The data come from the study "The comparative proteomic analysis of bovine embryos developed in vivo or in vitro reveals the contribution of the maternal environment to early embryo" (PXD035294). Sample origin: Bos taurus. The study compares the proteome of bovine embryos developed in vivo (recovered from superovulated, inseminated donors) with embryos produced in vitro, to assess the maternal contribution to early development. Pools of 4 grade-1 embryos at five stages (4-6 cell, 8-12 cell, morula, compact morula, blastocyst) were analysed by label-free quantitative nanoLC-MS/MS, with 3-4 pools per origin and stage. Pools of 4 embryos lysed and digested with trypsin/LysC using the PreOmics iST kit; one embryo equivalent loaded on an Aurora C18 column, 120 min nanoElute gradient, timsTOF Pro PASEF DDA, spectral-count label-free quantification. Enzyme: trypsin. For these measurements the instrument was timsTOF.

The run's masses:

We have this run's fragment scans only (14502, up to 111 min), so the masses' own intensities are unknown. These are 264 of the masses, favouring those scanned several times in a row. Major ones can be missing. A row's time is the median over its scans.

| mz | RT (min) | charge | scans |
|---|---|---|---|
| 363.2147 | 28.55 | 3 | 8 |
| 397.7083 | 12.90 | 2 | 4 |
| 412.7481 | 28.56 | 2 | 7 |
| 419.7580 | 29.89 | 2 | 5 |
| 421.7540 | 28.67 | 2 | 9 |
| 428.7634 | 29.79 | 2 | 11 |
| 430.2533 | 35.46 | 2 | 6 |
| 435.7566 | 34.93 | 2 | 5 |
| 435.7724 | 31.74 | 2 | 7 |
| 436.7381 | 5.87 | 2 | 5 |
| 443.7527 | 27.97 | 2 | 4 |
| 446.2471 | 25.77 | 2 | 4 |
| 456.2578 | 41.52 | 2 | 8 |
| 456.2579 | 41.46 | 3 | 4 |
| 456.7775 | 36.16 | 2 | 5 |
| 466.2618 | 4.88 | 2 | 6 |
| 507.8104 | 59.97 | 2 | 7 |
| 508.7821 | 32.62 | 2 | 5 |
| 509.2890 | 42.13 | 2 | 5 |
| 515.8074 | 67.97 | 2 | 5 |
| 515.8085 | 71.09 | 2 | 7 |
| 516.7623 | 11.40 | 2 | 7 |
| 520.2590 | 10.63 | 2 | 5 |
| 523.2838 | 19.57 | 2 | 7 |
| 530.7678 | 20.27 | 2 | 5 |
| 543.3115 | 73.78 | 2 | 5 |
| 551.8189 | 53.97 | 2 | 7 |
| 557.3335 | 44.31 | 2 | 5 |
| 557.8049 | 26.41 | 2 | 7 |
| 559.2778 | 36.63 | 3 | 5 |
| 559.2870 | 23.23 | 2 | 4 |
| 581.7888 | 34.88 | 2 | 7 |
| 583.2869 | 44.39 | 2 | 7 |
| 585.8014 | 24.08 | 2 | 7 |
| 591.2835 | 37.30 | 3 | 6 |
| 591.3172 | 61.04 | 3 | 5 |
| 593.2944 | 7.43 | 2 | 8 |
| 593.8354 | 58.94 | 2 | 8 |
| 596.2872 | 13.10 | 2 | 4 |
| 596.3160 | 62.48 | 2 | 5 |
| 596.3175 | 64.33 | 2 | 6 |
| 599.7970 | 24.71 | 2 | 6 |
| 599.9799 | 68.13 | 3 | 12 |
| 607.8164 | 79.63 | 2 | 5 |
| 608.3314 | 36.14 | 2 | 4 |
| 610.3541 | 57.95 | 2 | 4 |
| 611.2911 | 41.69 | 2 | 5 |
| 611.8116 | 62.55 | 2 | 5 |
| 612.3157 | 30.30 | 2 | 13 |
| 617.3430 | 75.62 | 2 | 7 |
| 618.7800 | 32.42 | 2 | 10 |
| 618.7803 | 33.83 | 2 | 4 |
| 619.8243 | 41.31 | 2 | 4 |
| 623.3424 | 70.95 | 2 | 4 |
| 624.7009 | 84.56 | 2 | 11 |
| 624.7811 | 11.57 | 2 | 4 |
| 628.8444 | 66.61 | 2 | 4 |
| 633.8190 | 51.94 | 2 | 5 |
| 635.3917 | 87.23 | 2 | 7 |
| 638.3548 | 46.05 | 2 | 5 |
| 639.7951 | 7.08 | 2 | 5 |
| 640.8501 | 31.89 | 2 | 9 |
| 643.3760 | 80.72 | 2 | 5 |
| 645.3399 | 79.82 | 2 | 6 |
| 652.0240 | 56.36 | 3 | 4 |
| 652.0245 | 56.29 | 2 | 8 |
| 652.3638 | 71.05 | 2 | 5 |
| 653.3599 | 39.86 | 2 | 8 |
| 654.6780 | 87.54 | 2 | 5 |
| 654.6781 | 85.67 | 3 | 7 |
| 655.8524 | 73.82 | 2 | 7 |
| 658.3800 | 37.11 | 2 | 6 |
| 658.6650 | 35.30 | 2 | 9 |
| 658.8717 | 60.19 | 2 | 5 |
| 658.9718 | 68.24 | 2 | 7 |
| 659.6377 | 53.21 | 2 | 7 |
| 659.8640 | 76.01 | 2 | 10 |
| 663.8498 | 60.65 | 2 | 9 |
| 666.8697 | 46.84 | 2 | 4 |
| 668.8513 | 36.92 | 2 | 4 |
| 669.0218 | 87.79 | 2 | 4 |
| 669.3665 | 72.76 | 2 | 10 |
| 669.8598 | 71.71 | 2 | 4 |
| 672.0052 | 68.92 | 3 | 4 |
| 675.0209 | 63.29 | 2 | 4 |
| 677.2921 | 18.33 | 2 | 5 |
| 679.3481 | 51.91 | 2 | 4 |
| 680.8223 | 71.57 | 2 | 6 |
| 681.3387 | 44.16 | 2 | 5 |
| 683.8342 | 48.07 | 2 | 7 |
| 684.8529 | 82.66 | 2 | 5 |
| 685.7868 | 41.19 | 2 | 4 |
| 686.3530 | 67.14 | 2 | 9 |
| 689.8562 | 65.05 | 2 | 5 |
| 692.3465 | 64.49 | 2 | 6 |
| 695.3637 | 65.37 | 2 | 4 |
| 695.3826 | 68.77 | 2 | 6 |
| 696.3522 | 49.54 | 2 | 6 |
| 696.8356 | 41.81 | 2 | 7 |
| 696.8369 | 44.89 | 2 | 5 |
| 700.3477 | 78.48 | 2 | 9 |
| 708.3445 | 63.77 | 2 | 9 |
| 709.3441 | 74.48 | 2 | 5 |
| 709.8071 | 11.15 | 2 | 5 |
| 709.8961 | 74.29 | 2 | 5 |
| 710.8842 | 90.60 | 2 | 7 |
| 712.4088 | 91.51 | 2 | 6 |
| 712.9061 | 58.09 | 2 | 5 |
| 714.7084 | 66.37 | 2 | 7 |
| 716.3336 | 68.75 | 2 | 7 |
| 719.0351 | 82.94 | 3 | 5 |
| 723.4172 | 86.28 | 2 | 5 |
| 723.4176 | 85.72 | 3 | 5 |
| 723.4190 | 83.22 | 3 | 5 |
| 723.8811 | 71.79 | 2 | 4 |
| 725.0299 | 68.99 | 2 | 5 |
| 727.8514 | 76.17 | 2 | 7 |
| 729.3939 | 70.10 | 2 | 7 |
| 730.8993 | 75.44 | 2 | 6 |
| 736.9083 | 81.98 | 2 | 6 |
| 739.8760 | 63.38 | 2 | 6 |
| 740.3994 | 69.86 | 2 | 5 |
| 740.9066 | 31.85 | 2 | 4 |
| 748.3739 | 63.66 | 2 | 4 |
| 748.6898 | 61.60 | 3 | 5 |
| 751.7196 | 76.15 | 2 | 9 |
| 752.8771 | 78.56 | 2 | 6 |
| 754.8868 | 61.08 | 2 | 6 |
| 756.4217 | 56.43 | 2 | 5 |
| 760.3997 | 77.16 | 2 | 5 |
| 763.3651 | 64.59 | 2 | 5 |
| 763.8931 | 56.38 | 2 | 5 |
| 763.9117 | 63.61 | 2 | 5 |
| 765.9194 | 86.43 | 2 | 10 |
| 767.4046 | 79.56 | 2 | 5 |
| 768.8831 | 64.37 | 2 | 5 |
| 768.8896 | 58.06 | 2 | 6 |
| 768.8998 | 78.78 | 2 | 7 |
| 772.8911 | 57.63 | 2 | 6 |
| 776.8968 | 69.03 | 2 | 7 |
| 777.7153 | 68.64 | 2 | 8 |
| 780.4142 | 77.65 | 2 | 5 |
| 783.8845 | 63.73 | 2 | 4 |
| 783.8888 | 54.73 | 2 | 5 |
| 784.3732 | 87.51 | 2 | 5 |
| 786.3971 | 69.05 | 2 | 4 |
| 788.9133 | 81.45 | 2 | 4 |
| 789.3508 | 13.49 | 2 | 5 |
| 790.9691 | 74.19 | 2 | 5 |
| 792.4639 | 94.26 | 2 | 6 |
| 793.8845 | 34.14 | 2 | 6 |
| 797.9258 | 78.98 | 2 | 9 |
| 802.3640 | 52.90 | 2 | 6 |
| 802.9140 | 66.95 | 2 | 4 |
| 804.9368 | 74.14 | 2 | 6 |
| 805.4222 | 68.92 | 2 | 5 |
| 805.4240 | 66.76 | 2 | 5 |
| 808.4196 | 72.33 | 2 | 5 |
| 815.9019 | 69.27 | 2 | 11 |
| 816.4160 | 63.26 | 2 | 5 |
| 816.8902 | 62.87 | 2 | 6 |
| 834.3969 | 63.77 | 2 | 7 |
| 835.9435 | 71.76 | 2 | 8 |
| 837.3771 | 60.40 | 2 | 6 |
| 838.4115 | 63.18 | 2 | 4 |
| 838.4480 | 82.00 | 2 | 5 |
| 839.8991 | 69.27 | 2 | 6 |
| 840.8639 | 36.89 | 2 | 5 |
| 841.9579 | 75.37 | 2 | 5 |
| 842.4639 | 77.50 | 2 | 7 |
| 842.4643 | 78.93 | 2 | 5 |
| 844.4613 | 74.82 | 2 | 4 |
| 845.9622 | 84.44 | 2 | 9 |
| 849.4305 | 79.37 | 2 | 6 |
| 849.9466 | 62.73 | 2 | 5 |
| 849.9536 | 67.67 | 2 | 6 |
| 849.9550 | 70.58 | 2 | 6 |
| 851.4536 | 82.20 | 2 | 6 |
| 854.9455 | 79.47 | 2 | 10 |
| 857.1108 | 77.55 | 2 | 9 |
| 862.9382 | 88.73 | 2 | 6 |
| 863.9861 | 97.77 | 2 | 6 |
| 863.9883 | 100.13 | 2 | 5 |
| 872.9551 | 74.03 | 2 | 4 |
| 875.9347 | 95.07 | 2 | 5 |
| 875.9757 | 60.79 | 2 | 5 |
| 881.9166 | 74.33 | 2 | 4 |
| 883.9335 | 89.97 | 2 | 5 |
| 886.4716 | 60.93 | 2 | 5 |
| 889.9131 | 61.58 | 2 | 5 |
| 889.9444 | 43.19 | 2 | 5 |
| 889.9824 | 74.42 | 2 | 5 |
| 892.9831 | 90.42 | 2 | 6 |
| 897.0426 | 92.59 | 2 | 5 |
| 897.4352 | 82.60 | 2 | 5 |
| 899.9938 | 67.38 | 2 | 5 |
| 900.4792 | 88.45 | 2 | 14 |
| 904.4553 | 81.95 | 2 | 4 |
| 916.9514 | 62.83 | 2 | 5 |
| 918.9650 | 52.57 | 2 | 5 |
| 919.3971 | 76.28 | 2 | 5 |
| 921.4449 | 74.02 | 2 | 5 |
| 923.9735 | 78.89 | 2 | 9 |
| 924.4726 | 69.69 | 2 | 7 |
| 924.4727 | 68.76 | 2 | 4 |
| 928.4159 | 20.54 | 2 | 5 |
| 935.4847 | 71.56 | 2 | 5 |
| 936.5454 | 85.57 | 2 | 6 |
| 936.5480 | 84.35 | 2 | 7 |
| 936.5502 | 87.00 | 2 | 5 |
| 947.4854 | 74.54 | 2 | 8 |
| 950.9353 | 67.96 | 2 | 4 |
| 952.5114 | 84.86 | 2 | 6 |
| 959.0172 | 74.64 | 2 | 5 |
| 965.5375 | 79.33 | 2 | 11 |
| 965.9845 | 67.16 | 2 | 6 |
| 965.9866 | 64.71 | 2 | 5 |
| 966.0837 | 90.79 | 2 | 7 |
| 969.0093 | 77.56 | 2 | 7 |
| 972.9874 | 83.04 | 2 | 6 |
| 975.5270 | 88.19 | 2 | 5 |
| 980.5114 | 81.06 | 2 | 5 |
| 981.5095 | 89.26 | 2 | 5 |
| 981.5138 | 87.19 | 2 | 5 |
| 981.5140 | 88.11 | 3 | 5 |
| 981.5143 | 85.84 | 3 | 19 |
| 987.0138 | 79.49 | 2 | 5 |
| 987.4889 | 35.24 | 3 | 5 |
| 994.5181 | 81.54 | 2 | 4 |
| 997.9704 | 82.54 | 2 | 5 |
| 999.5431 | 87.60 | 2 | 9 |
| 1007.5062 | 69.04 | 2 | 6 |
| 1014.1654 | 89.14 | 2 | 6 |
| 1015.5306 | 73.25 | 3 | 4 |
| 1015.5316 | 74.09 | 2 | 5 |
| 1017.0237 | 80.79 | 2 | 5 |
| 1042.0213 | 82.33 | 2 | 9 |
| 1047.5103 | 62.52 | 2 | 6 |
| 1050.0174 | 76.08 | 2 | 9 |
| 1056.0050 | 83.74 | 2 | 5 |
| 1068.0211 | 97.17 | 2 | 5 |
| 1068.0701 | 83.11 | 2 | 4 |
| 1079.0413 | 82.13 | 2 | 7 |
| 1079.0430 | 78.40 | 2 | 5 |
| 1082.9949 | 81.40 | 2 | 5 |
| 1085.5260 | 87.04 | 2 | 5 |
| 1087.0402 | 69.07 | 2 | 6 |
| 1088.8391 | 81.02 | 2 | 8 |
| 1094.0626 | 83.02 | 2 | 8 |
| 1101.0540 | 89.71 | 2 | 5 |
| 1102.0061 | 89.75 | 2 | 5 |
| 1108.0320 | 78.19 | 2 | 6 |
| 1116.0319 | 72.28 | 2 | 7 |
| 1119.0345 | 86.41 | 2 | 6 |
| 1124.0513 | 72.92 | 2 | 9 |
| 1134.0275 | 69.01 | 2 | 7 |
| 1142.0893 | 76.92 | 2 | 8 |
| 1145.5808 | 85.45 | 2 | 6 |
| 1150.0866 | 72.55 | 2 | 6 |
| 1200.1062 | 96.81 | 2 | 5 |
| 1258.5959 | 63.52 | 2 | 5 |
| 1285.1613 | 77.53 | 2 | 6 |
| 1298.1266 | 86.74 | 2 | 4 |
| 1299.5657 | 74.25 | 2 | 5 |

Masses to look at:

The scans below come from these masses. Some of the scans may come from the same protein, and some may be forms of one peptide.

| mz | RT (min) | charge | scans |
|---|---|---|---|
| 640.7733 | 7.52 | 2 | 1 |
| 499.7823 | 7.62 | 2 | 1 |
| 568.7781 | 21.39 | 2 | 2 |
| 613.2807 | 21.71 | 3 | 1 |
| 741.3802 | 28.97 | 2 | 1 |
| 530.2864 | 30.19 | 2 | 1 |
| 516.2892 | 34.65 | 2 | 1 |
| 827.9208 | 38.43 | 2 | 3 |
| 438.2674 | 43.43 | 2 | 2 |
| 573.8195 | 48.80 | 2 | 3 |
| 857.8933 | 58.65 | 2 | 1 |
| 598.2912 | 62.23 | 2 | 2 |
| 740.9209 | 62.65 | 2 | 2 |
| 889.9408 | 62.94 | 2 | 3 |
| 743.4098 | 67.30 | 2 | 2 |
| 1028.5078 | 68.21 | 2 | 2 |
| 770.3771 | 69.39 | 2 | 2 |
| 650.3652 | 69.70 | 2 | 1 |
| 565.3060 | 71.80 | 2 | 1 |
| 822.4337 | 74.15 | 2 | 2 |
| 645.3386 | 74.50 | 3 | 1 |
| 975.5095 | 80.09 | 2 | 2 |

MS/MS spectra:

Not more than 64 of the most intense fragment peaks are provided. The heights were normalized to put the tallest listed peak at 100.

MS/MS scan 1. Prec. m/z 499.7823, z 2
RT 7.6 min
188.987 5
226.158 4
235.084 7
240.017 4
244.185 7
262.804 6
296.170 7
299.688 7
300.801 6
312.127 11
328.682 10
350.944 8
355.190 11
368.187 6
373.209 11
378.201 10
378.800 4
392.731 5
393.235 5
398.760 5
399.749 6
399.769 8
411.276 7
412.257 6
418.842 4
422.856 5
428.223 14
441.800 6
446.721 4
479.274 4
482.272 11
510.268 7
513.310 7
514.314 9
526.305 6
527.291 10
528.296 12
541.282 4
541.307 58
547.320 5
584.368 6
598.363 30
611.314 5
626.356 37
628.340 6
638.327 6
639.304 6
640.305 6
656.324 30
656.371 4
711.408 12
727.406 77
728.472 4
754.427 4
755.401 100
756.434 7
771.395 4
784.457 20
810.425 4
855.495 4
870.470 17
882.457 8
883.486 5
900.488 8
Ranked matches:
  VDGRVVEPK (0.98)
Peaks accounted for: {"355.190": "y3-18", "373.209": "y3", "378.201": "b7^2", "392.731": "y7^2", "428.223": "b4", "510.268": "b5-17", "527.291": "b5", "598.363": "a6", "626.356": "b6", "727.406": "a7", "755.401": "b7", "784.457": "y7", "882.457": "y8-17"}

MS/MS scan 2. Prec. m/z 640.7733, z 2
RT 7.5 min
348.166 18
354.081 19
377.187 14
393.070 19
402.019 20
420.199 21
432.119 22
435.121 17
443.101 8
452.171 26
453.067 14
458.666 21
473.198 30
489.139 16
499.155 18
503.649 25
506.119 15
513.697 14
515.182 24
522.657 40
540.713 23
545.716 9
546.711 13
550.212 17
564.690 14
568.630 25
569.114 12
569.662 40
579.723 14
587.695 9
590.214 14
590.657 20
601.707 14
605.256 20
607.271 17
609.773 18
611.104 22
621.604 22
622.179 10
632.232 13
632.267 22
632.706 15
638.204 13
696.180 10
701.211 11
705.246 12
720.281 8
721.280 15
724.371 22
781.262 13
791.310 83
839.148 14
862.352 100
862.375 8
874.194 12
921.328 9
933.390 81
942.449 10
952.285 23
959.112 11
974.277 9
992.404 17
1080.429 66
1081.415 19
Ranked matches:
  SLM[Oxidation]AAADNDGDGK (0.99)
Peaks accounted for: {"473.198": "y5-18", "540.713": "y11^2", "605.256": "y6", "632.267": "precursor-17^2", "720.281": "y7", "791.310": "y8", "862.352": "y9", "933.390": "y10", "1080.429": "y11"}

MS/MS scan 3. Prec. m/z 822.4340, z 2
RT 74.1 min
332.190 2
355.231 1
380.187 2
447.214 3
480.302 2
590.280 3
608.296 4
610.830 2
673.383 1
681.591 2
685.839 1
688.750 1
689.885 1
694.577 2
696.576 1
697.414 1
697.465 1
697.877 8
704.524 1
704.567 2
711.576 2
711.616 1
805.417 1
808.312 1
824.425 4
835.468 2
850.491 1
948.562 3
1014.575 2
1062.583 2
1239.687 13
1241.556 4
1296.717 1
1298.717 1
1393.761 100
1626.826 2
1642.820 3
Ranked matches:
  SYPGPQLDILIDQGK (0.99)
Peaks accounted for: {"332.190": "y3", "380.187": "internal PGPQ", "447.214": "y4", "608.296": "internal PGPQLD", "673.383": "y6", "1014.575": "y9", "1239.687": "y11", "1296.717": "y12", "1393.761": "y13"}

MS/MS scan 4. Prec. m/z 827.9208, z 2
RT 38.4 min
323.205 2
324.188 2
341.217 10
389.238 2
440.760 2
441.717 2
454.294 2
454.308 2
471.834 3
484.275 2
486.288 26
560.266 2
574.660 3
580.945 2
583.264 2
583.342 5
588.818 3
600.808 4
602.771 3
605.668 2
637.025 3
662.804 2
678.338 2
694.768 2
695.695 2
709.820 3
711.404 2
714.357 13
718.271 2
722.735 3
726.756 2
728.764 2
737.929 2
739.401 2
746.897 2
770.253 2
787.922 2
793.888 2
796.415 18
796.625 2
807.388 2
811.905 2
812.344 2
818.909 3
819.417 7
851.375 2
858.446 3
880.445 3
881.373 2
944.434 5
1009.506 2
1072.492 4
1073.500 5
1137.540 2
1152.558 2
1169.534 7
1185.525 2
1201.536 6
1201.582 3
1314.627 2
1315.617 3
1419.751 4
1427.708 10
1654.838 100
Ranked matches:
  NLLLEQM[Oxidation]SSHPEIK (0.99)
Peaks accounted for: {"323.205": "b3-18", "324.188": "b3-17", "341.217": "b3", "389.238": "y3", "454.308": "b4", "484.275": "internal LLEQ", "486.288": "y4", "583.342": "b5", "711.404": "b6", "714.357": "y12^2", "818.909": "precursor-18^2", "819.417": "precursor-17^2", "858.446": "b7", "880.445": "y8-64", "944.434": "y8", "1072.492": "y9", "1073.500": "y9+i", "1137.540": "y10-64", "1169.534": "b10", "1201.536": "y10", "1314.627": "y11", "1427.708": "y12", "1654.838": "precursor"}

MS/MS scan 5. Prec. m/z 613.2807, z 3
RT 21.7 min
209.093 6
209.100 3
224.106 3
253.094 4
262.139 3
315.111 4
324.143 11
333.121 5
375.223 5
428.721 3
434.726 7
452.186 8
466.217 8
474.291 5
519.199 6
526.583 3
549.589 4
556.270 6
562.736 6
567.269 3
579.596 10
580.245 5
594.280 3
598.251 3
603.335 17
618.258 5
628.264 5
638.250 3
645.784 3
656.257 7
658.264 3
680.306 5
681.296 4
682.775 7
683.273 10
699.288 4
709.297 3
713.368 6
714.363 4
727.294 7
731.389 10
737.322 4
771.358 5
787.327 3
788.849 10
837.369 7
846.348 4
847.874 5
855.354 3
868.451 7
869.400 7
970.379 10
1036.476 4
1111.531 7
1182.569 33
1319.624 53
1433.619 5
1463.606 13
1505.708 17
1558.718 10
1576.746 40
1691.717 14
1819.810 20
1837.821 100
Ranked matches:
  TC[Carbamidomethyl]AWHAGADHQEVLDK (0.99)
Peaks accounted for: {"253.094": "internal DH", "262.139": "y2", "315.111": "b3-18", "324.143": "internal WH", "333.121": "b3", "375.223": "y3", "434.726": "y7^2", "452.186": "internal ADHQ", "466.217": "internal AWHA", "474.291": "y4", "519.199": "b4", "556.270": "y10^2", "579.596": "y15^3", "603.335": "y5", "618.258": "b11^2", "628.264": "a5", "638.250": "b5-18", "656.257": "b5", "682.775": "b12^2", "683.273": "b12^2+i", "714.363": "y6-17", "727.294": "b6", "731.389": "y6", "788.849": "b14^2", "855.354": "b8", "868.451": "y7", "970.379": "b9", "1111.531": "y10", "1182.569": "y11", "1319.624": "y12", "1463.606": "b13", "1505.708": "y13", "1576.746": "y14", "1691.717": "b15", "1837.821": "precursor"}

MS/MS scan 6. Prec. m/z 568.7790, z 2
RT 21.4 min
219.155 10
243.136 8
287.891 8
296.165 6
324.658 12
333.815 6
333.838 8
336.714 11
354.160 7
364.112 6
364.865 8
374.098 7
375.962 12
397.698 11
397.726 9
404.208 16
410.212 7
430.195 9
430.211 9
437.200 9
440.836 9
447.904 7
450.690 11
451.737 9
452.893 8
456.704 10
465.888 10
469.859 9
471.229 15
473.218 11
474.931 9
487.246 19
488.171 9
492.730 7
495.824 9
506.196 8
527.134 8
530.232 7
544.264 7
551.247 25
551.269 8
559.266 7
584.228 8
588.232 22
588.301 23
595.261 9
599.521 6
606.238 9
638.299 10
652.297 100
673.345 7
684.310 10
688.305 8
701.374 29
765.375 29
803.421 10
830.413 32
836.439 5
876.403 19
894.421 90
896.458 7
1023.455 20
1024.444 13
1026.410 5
Ranked matches:
  LEELTM[Oxidation]DAAK (0.99)
Peaks accounted for: {"243.136": "b2", "354.160": "b3-18", "404.208": "y4", "487.246": "y5-64", "551.247": "y5", "588.301": "y6-64", "652.297": "y6", "765.375": "y7", "876.403": "y8-18", "894.421": "y8", "1023.455": "y9"}

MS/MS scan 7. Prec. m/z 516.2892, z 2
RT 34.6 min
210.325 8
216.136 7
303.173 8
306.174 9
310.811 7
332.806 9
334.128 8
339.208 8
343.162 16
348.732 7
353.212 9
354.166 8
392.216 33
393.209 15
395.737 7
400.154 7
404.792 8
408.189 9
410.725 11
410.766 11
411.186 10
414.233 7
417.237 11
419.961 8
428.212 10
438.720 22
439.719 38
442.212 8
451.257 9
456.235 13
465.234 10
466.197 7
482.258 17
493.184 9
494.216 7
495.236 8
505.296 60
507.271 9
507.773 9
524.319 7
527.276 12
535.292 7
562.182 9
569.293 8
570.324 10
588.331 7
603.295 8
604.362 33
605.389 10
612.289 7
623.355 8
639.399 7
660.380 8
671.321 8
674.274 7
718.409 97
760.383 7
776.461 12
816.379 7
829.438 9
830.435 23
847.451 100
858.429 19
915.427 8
Ranked matches:
  ALENVLSSKA (0.99)
Peaks accounted for: {"343.162": "internal ENV", "392.216": "y4", "411.186": "b4-17", "414.233": "internal NVLS", "428.212": "b4", "505.296": "y5", "507.773": "precursor-17^2", "527.276": "b5", "604.362": "y6", "718.409": "y7", "829.438": "y8-18", "830.435": "y8-17", "847.451": "y8"}

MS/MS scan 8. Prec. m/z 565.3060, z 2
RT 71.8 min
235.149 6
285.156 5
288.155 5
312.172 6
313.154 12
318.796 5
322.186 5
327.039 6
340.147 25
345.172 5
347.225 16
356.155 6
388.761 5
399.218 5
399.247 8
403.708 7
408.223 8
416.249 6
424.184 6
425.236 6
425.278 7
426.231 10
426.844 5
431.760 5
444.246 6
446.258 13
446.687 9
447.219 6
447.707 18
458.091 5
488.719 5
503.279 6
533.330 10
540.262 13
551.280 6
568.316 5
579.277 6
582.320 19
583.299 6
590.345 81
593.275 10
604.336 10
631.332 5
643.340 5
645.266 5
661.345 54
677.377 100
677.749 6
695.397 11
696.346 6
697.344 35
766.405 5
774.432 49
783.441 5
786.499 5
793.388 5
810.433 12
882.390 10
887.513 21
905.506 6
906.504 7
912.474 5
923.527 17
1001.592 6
Ranked matches:
  [Gln->pyro-Glu]-QLDLSGSVLSK (0.99)
Peaks accounted for: {"340.147": "b3", "345.172": "internal LSGS", "347.225": "y3", "444.246": "y9-18^2", "533.330": "y5", "540.262": "b5", "579.277": "b6-18", "590.345": "y6", "677.377": "y7"}

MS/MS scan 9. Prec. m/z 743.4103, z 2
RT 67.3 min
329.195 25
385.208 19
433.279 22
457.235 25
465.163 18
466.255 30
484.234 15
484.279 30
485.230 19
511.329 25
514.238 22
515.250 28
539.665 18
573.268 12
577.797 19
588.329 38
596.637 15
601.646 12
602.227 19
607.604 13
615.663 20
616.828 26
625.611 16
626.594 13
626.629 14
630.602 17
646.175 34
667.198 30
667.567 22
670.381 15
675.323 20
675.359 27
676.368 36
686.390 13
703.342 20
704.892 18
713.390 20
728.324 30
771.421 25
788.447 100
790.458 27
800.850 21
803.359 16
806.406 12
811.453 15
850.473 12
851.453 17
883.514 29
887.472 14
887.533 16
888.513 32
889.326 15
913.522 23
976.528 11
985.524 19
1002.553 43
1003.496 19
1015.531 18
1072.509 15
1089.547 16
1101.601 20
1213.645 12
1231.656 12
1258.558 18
Ranked matches:
  ALAEVDVISLEQAK (0.90)
Peaks accounted for: {"385.208": "b4", "457.235": "y4-18", "484.279": "b5", "588.329": "y5", "675.359": "y6", "771.421": "y7-17", "788.447": "y7", "811.453": "b8", "887.533": "y8", "985.524": "y9-17", "1002.553": "y9", "1101.601": "y10", "1213.645": "y11-17"}

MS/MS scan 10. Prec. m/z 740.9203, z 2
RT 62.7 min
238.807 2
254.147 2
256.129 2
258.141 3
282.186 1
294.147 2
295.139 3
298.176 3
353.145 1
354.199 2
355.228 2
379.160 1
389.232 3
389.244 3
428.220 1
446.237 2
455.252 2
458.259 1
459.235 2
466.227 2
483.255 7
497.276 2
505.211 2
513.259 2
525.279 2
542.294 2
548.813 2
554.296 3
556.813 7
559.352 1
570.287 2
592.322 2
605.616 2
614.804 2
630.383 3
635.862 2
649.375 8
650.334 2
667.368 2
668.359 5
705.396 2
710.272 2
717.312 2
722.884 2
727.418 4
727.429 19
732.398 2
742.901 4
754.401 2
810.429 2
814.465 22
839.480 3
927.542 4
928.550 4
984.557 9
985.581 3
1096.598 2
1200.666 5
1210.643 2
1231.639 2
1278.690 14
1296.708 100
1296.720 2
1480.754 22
Ranked matches:
  ALPSQGLSPAAVLEK (0.99)
Peaks accounted for: {"256.129": "internal SPA", "258.141": "y2-18", "282.186": "b3", "298.176": "internal LPS", "389.244": "y3", "483.255": "internal PSQGL", "497.276": "b5", "554.296": "b6", "556.813": "y11^2", "559.352": "y5", "570.287": "internal PSQGLS", "630.383": "y6", "649.375": "b7-18", "667.368": "b7", "705.396": "y14^2", "727.429": "y7", "732.398": "precursor-17^2", "754.401": "b8", "814.465": "y8", "927.542": "y9", "928.550": "y9+i", "984.557": "y10", "1278.690": "y13-18", "1296.720": "y13"}

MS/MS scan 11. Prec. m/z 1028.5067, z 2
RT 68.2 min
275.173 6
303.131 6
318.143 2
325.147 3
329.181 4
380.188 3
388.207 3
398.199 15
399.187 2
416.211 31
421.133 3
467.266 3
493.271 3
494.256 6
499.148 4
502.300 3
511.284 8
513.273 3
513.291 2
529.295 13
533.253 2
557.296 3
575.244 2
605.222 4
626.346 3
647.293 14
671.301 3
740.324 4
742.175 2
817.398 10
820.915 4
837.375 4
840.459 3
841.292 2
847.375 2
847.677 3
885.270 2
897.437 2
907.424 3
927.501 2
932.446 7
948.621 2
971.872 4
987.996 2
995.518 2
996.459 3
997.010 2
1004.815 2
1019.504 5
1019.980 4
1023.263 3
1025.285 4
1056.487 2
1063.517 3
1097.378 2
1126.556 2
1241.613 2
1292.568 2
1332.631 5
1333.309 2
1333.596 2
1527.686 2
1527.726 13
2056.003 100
Ranked matches:
  TNSLLPVDDAVNGLNEEQK (0.99)
Peaks accounted for: {"275.173": "y2", "303.131": "b3", "398.199": "b4-18", "399.187": "b4-17", "416.211": "b4", "511.284": "b5-18", "529.295": "b5", "533.253": "y4", "626.346": "b6", "647.293": "y5", "817.398": "y7", "820.915": "y15^2", "840.459": "b8", "1019.504": "precursor-18^2", "1019.980": "precursor-17^2", "1527.726": "y14", "2056.003": "precursor"}

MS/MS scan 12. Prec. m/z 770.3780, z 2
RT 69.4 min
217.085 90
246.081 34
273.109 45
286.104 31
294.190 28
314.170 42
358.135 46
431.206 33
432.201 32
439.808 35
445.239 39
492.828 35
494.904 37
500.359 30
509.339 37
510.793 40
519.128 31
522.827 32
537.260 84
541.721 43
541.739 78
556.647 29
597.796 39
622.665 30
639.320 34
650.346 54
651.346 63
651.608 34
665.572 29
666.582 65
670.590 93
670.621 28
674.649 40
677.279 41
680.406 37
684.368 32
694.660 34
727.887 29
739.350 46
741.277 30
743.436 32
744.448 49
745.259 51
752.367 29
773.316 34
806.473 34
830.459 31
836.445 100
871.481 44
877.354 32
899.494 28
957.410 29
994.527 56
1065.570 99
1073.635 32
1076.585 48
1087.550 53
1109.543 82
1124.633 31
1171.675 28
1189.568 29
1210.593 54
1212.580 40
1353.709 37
Ranked matches:
  SELTDSASVLENFK (0.99)
Peaks accounted for: {"217.085": "b2", "431.206": "b4", "445.239": "y8-18^2", "537.260": "y4", "650.346": "y5", "773.316": "b8-18", "836.445": "y7", "994.527": "y9", "1109.543": "y10", "1210.593": "y11"}

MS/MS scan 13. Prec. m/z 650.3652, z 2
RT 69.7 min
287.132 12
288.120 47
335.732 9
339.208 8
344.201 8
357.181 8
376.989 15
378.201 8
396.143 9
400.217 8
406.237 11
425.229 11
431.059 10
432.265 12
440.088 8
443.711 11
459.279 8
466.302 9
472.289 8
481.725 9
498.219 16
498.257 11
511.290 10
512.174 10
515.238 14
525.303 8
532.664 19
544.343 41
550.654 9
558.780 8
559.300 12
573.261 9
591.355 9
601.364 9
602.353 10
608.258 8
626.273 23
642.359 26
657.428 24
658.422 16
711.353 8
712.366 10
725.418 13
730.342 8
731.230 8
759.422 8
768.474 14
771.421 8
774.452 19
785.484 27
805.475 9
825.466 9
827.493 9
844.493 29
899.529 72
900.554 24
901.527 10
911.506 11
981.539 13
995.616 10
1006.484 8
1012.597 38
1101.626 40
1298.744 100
Ranked matches:
  TGELNQLLNAVK (0.90)
Peaks accounted for: {"288.120": "b3", "498.219": "b5-17", "515.238": "b5", "544.343": "y5", "626.273": "b6-17", "657.428": "y6", "785.484": "y7", "899.529": "y8", "1012.597": "y9"}

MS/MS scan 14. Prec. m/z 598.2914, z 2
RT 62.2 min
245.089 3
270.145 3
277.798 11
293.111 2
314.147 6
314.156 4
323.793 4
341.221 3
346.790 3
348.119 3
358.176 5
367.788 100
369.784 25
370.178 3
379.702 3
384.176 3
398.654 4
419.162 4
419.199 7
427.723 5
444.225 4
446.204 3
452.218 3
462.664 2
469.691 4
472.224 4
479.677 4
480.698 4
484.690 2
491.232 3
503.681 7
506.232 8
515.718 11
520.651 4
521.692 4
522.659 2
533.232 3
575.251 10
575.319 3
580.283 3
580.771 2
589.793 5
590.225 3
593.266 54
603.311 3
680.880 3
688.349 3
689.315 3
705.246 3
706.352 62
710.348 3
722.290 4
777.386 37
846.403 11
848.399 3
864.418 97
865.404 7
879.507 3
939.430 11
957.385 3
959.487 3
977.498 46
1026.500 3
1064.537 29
Ranked matches:
  MSLSALSEMAR (0.99)
Peaks accounted for: {"314.156": "b3-18", "348.119": "internal SEM", "419.199": "b4", "472.224": "b5-18", "506.232": "y4", "575.251": "y5-18", "575.319": "a6", "593.266": "y5", "603.311": "b6", "688.349": "y6-18", "689.315": "y6-17", "706.352": "y6", "777.386": "y7", "846.403": "y8-18", "864.418": "y8", "959.487": "y9-18", "977.498": "y9", "1064.537": "y10"}

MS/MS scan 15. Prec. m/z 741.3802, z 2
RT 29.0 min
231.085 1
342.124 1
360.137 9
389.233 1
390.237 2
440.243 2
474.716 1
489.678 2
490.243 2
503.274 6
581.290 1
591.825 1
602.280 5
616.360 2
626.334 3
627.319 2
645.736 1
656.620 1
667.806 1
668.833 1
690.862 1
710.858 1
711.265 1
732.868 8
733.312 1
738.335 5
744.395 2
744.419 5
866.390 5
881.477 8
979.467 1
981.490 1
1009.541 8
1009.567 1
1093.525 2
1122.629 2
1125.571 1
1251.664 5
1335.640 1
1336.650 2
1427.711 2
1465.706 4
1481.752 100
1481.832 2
Ranked matches:
  TEELQHQLNLEK (0.99)
Peaks accounted for: {"342.124": "b3-18", "360.137": "b3", "389.233": "y3", "490.243": "b8^2", "503.274": "y4", "616.360": "y5", "626.334": "y10^2", "690.862": "y11^2", "732.868": "precursor-17^2", "738.335": "b6", "744.419": "y6", "866.390": "b7", "881.477": "y7", "979.467": "b8", "1009.541": "y8", "1093.525": "b9", "1122.629": "y9", "1251.664": "y10", "1335.640": "b11", "1336.650": "b11+i", "1481.752": "precursor"}

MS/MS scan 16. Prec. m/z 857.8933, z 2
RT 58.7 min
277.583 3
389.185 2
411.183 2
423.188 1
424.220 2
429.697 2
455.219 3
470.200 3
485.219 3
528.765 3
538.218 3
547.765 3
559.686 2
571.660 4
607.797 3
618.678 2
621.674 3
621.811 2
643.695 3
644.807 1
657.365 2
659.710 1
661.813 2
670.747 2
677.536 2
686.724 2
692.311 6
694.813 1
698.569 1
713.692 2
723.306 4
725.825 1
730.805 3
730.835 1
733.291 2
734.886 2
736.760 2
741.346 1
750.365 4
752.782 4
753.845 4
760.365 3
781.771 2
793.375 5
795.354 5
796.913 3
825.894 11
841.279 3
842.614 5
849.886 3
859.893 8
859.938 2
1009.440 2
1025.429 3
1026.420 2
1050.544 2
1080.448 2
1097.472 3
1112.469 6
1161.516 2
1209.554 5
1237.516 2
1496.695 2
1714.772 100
Relative to scan 14, this peptide measures about 519.20 Da heavier. Moved by the same mass: scan 14's y4 to 1025.429 (y8 here), y5 to 1112.469 (y9 here), y9 to 1496.695 (y13 here).
Ranked matches:
  MSLSALSEMARDEM[Oxidation]K (0.75)
  MSLSALSEM[Oxidation]ARDEMK (0.10)
Peaks accounted for (top candidate): {"423.188": "y3", "538.218": "y4", "692.311": "y12^2", "825.894": "precursor-64^2", "1025.429": "y8", "1112.469": "y9", "1496.695": "y13", "1714.772": "precursor"}

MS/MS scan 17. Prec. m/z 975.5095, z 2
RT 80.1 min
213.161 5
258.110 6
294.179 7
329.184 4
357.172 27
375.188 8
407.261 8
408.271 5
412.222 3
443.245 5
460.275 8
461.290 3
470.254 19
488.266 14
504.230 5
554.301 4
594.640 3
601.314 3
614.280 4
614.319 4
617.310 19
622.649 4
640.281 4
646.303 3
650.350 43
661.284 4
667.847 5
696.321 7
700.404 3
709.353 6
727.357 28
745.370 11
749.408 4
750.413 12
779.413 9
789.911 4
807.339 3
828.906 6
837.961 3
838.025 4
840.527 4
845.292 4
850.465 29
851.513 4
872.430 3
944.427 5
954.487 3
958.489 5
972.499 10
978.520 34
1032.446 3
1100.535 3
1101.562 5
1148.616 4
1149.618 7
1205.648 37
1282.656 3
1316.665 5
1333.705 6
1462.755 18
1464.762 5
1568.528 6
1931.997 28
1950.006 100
Ranked matches:
  STSVIEQGGIQTVDQLFK (0.99)
Peaks accounted for: {"213.161": "internal VI", "258.110": "b3-18", "294.179": "y2", "329.184": "internal QTV", "357.172": "b4-18", "375.188": "b4", "407.261": "y3", "460.275": "a5", "470.254": "b5-18", "488.266": "b5", "617.310": "b6", "650.350": "y5", "727.357": "b7-18", "745.370": "b7", "749.408": "y6", "779.413": "y14-18^2", "837.961": "y15^2", "850.465": "y7", "954.487": "b10-18", "972.499": "b10", "978.520": "y8", "1148.616": "y10", "1205.648": "y11", "1282.656": "b13-18", "1316.665": "y12-17", "1333.705": "y12", "1462.755": "y13", "1950.006": "precursor"}

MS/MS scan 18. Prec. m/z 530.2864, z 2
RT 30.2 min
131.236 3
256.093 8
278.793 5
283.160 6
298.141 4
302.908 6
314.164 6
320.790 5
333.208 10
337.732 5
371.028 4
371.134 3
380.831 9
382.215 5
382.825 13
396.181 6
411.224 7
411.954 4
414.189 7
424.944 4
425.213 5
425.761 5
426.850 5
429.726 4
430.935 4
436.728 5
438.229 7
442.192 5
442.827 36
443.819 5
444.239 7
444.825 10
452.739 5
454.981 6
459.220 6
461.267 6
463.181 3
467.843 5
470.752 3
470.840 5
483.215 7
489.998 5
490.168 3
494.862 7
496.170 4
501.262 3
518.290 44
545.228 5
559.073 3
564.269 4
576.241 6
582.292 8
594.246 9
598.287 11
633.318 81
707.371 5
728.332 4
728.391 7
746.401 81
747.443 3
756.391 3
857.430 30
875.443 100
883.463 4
Ranked matches:
  ALELDGQSVK (0.99)
Peaks accounted for: {"333.208": "y3", "438.229": "y8^2", "444.239": "y4-17", "461.267": "y4", "501.262": "y5-17", "518.290": "y5", "633.318": "y6", "728.391": "y7-18", "746.401": "y7", "857.430": "y8-18", "875.443": "y8"}

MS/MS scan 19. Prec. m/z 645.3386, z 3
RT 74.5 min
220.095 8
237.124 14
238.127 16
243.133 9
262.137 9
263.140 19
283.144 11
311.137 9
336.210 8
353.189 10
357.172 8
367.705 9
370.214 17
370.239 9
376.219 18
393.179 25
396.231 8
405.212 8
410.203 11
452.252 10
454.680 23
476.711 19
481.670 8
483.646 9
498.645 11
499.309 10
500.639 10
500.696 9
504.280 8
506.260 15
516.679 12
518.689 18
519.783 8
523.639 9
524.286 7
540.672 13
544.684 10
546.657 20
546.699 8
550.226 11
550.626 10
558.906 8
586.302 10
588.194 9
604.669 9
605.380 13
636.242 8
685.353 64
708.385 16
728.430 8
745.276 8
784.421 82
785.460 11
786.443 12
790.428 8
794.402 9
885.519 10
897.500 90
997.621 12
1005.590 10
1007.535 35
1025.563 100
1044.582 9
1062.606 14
Ranked matches: no confident match

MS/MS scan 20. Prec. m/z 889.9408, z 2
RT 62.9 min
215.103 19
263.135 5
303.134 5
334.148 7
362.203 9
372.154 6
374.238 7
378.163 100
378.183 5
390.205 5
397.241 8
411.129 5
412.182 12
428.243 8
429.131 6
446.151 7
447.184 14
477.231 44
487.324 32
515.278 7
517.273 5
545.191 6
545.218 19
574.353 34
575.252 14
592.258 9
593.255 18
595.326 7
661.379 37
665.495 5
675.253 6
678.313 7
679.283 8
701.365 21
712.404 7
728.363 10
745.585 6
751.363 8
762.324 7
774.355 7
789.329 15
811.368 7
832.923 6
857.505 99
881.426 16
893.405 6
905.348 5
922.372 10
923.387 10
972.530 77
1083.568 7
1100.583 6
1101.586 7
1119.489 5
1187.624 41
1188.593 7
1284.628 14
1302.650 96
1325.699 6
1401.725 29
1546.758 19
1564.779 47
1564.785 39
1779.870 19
Ranked matches:
  DVYVDSQDPVSSLQVK (0.99)
Peaks accounted for: {"215.103": "b2", "362.203": "internal VYV", "374.238": "y3", "378.163": "b3", "446.151": "internal DSQD", "477.231": "b4", "487.324": "y4", "574.353": "y5", "592.258": "b5", "661.379": "y6", "679.283": "b6", "701.365": "y13^2", "789.329": "b7-18", "857.505": "y8", "881.426": "precursor-17^2", "905.348": "b8-17", "922.372": "b8", "972.530": "y9", "1083.568": "y10-17", "1100.583": "y10", "1101.586": "y10+i", "1187.624": "y11", "1284.628": "y12-18", "1302.650": "y12", "1401.725": "y13", "1546.758": "y14-18", "1564.785": "y14"}

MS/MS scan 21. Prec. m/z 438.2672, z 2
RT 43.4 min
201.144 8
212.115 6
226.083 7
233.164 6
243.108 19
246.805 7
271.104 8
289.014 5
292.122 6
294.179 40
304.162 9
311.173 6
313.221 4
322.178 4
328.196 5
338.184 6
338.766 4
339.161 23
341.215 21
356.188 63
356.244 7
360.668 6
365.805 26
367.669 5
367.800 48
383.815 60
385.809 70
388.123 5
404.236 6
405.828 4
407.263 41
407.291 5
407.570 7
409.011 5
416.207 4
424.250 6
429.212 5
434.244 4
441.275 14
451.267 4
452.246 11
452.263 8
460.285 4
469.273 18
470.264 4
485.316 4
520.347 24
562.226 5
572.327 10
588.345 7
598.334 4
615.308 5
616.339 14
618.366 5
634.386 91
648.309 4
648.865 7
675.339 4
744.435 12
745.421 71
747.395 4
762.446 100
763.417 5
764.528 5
Ranked matches:
  IQNLIFK (0.99)
Peaks accounted for: {"243.108": "internal QN", "294.179": "y2", "328.196": "a3", "338.184": "b3-18", "339.161": "b3-17", "341.215": "internal NLI", "356.188": "b3", "407.263": "y3", "451.267": "b4-18", "452.246": "b4-17", "469.273": "b4", "520.347": "y4", "634.386": "y5", "745.421": "y6-17", "762.446": "y6"}

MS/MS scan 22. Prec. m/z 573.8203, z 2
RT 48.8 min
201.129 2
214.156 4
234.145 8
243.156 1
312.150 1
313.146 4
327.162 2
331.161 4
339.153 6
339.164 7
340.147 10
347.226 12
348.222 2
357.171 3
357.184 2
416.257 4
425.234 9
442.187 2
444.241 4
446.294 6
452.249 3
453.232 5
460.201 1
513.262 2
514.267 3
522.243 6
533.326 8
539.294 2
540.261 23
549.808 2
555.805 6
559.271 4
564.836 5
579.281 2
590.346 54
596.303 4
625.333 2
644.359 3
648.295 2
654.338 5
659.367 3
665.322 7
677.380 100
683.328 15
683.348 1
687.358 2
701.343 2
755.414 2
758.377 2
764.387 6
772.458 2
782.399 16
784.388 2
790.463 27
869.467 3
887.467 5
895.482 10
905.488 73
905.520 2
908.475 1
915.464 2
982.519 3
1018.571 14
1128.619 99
Relative to scan 8, this peptide measures about 17.03 Da heavier. Recurring here: scan 8's y3, y5, y6 and y7. Shifted by that mass: that scan's b3 to 357.171.
Ranked matches:
  QLDLSGSVLSK (0.99)
Peaks accounted for: {"214.156": "a2", "234.145": "y2", "331.161": "internal SGSV", "339.164": "b3-18", "340.147": "b3-17", "347.226": "y3", "357.171": "b3", "444.241": "y9-18^2", "446.294": "y4", "452.249": "b4-18", "453.232": "b4-17", "533.326": "y5", "540.261": "b5-17", "590.346": "y6", "596.303": "b6-18", "659.367": "y7-18", "677.380": "y7", "683.328": "b7-18", "701.343": "b7", "772.458": "y8-18", "782.399": "b8-18", "790.463": "y8", "895.482": "b9-18", "905.488": "y9", "982.519": "b10-18", "1018.571": "y10"}

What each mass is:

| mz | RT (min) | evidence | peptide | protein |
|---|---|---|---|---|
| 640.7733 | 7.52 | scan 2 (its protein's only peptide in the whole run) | SLM[Oxidation]AAADNDGDGK | OCM (rests on one peptide) |
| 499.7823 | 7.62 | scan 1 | VDGRVVEPK | HNRNPA1 |
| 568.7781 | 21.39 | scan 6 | LEELTM[Oxidation]DAAK | NOP56 |
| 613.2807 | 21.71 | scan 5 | TC[Carbamidomethyl]AWHAGADHQEVLDK | NLRP5 |
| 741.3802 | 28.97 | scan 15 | TEELQHQLNLEK | WEE2 |
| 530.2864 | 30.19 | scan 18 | ALELDGQSVK | STUB1 |
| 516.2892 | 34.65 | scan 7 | ALENVLSSKA | NDUFA2 |
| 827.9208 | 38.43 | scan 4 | NLLLEQM[Oxidation]SSHPEIK | NDUFAF4 |
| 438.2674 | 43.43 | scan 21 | IQNLIFK | NLRP5 |
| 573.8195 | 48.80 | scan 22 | QLDLSGSVLSK | NLRP5 |
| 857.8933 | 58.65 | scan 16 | MSLSALSEMARDEM[Oxidation]K (site uncertain) | NLRP5 |
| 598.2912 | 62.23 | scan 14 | MSLSALSEMAR | NLRP5 |
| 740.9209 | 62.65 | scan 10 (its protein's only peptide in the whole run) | ALPSQGLSPAAVLEK | SGPL1 (rests on one peptide) |
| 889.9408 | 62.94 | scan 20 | DVYVDSQDPVSSLQVK | NDUFAF4 |
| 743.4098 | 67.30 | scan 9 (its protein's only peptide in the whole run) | ALAEVDVISLEQAK | WDR46 (rests on one peptide) |
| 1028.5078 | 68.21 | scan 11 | TNSLLPVDDAVNGLNEEQK | IVD |
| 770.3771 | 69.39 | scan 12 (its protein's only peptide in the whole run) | SELTDSASVLENFK | STRN (rests on one peptide) |
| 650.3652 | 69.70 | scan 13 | TGELNQLLNAVK | TRIP11 |
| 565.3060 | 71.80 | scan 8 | [Gln->pyro-Glu]-QLDLSGSVLSK | NLRP5 |
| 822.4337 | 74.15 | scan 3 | SYPGPQLDILIDQGK | ESD |
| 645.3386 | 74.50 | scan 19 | unknown | - |
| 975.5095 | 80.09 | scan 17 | STSVIEQGGIQTVDQLFK | PDCD6IP |

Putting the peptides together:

- Scans 4 and 20: 2 peptides of NADH dehydrogenase [ubiquinone] 1 alpha subcomplex assembly factor 4 (NDUFAF4, A4FUH5). These scans cover residues 38-51 and 67-82 of its 175 residues.
- Scans 5, 8, 14, 16, 21 and 22: 5 peptides of NACHT, LRR and PYD domains-containing protein 5 (NLRP5, Q647I9). These scans cover residues 82-96, 353-368, 684-694 and 711-717 of its 1098 residues.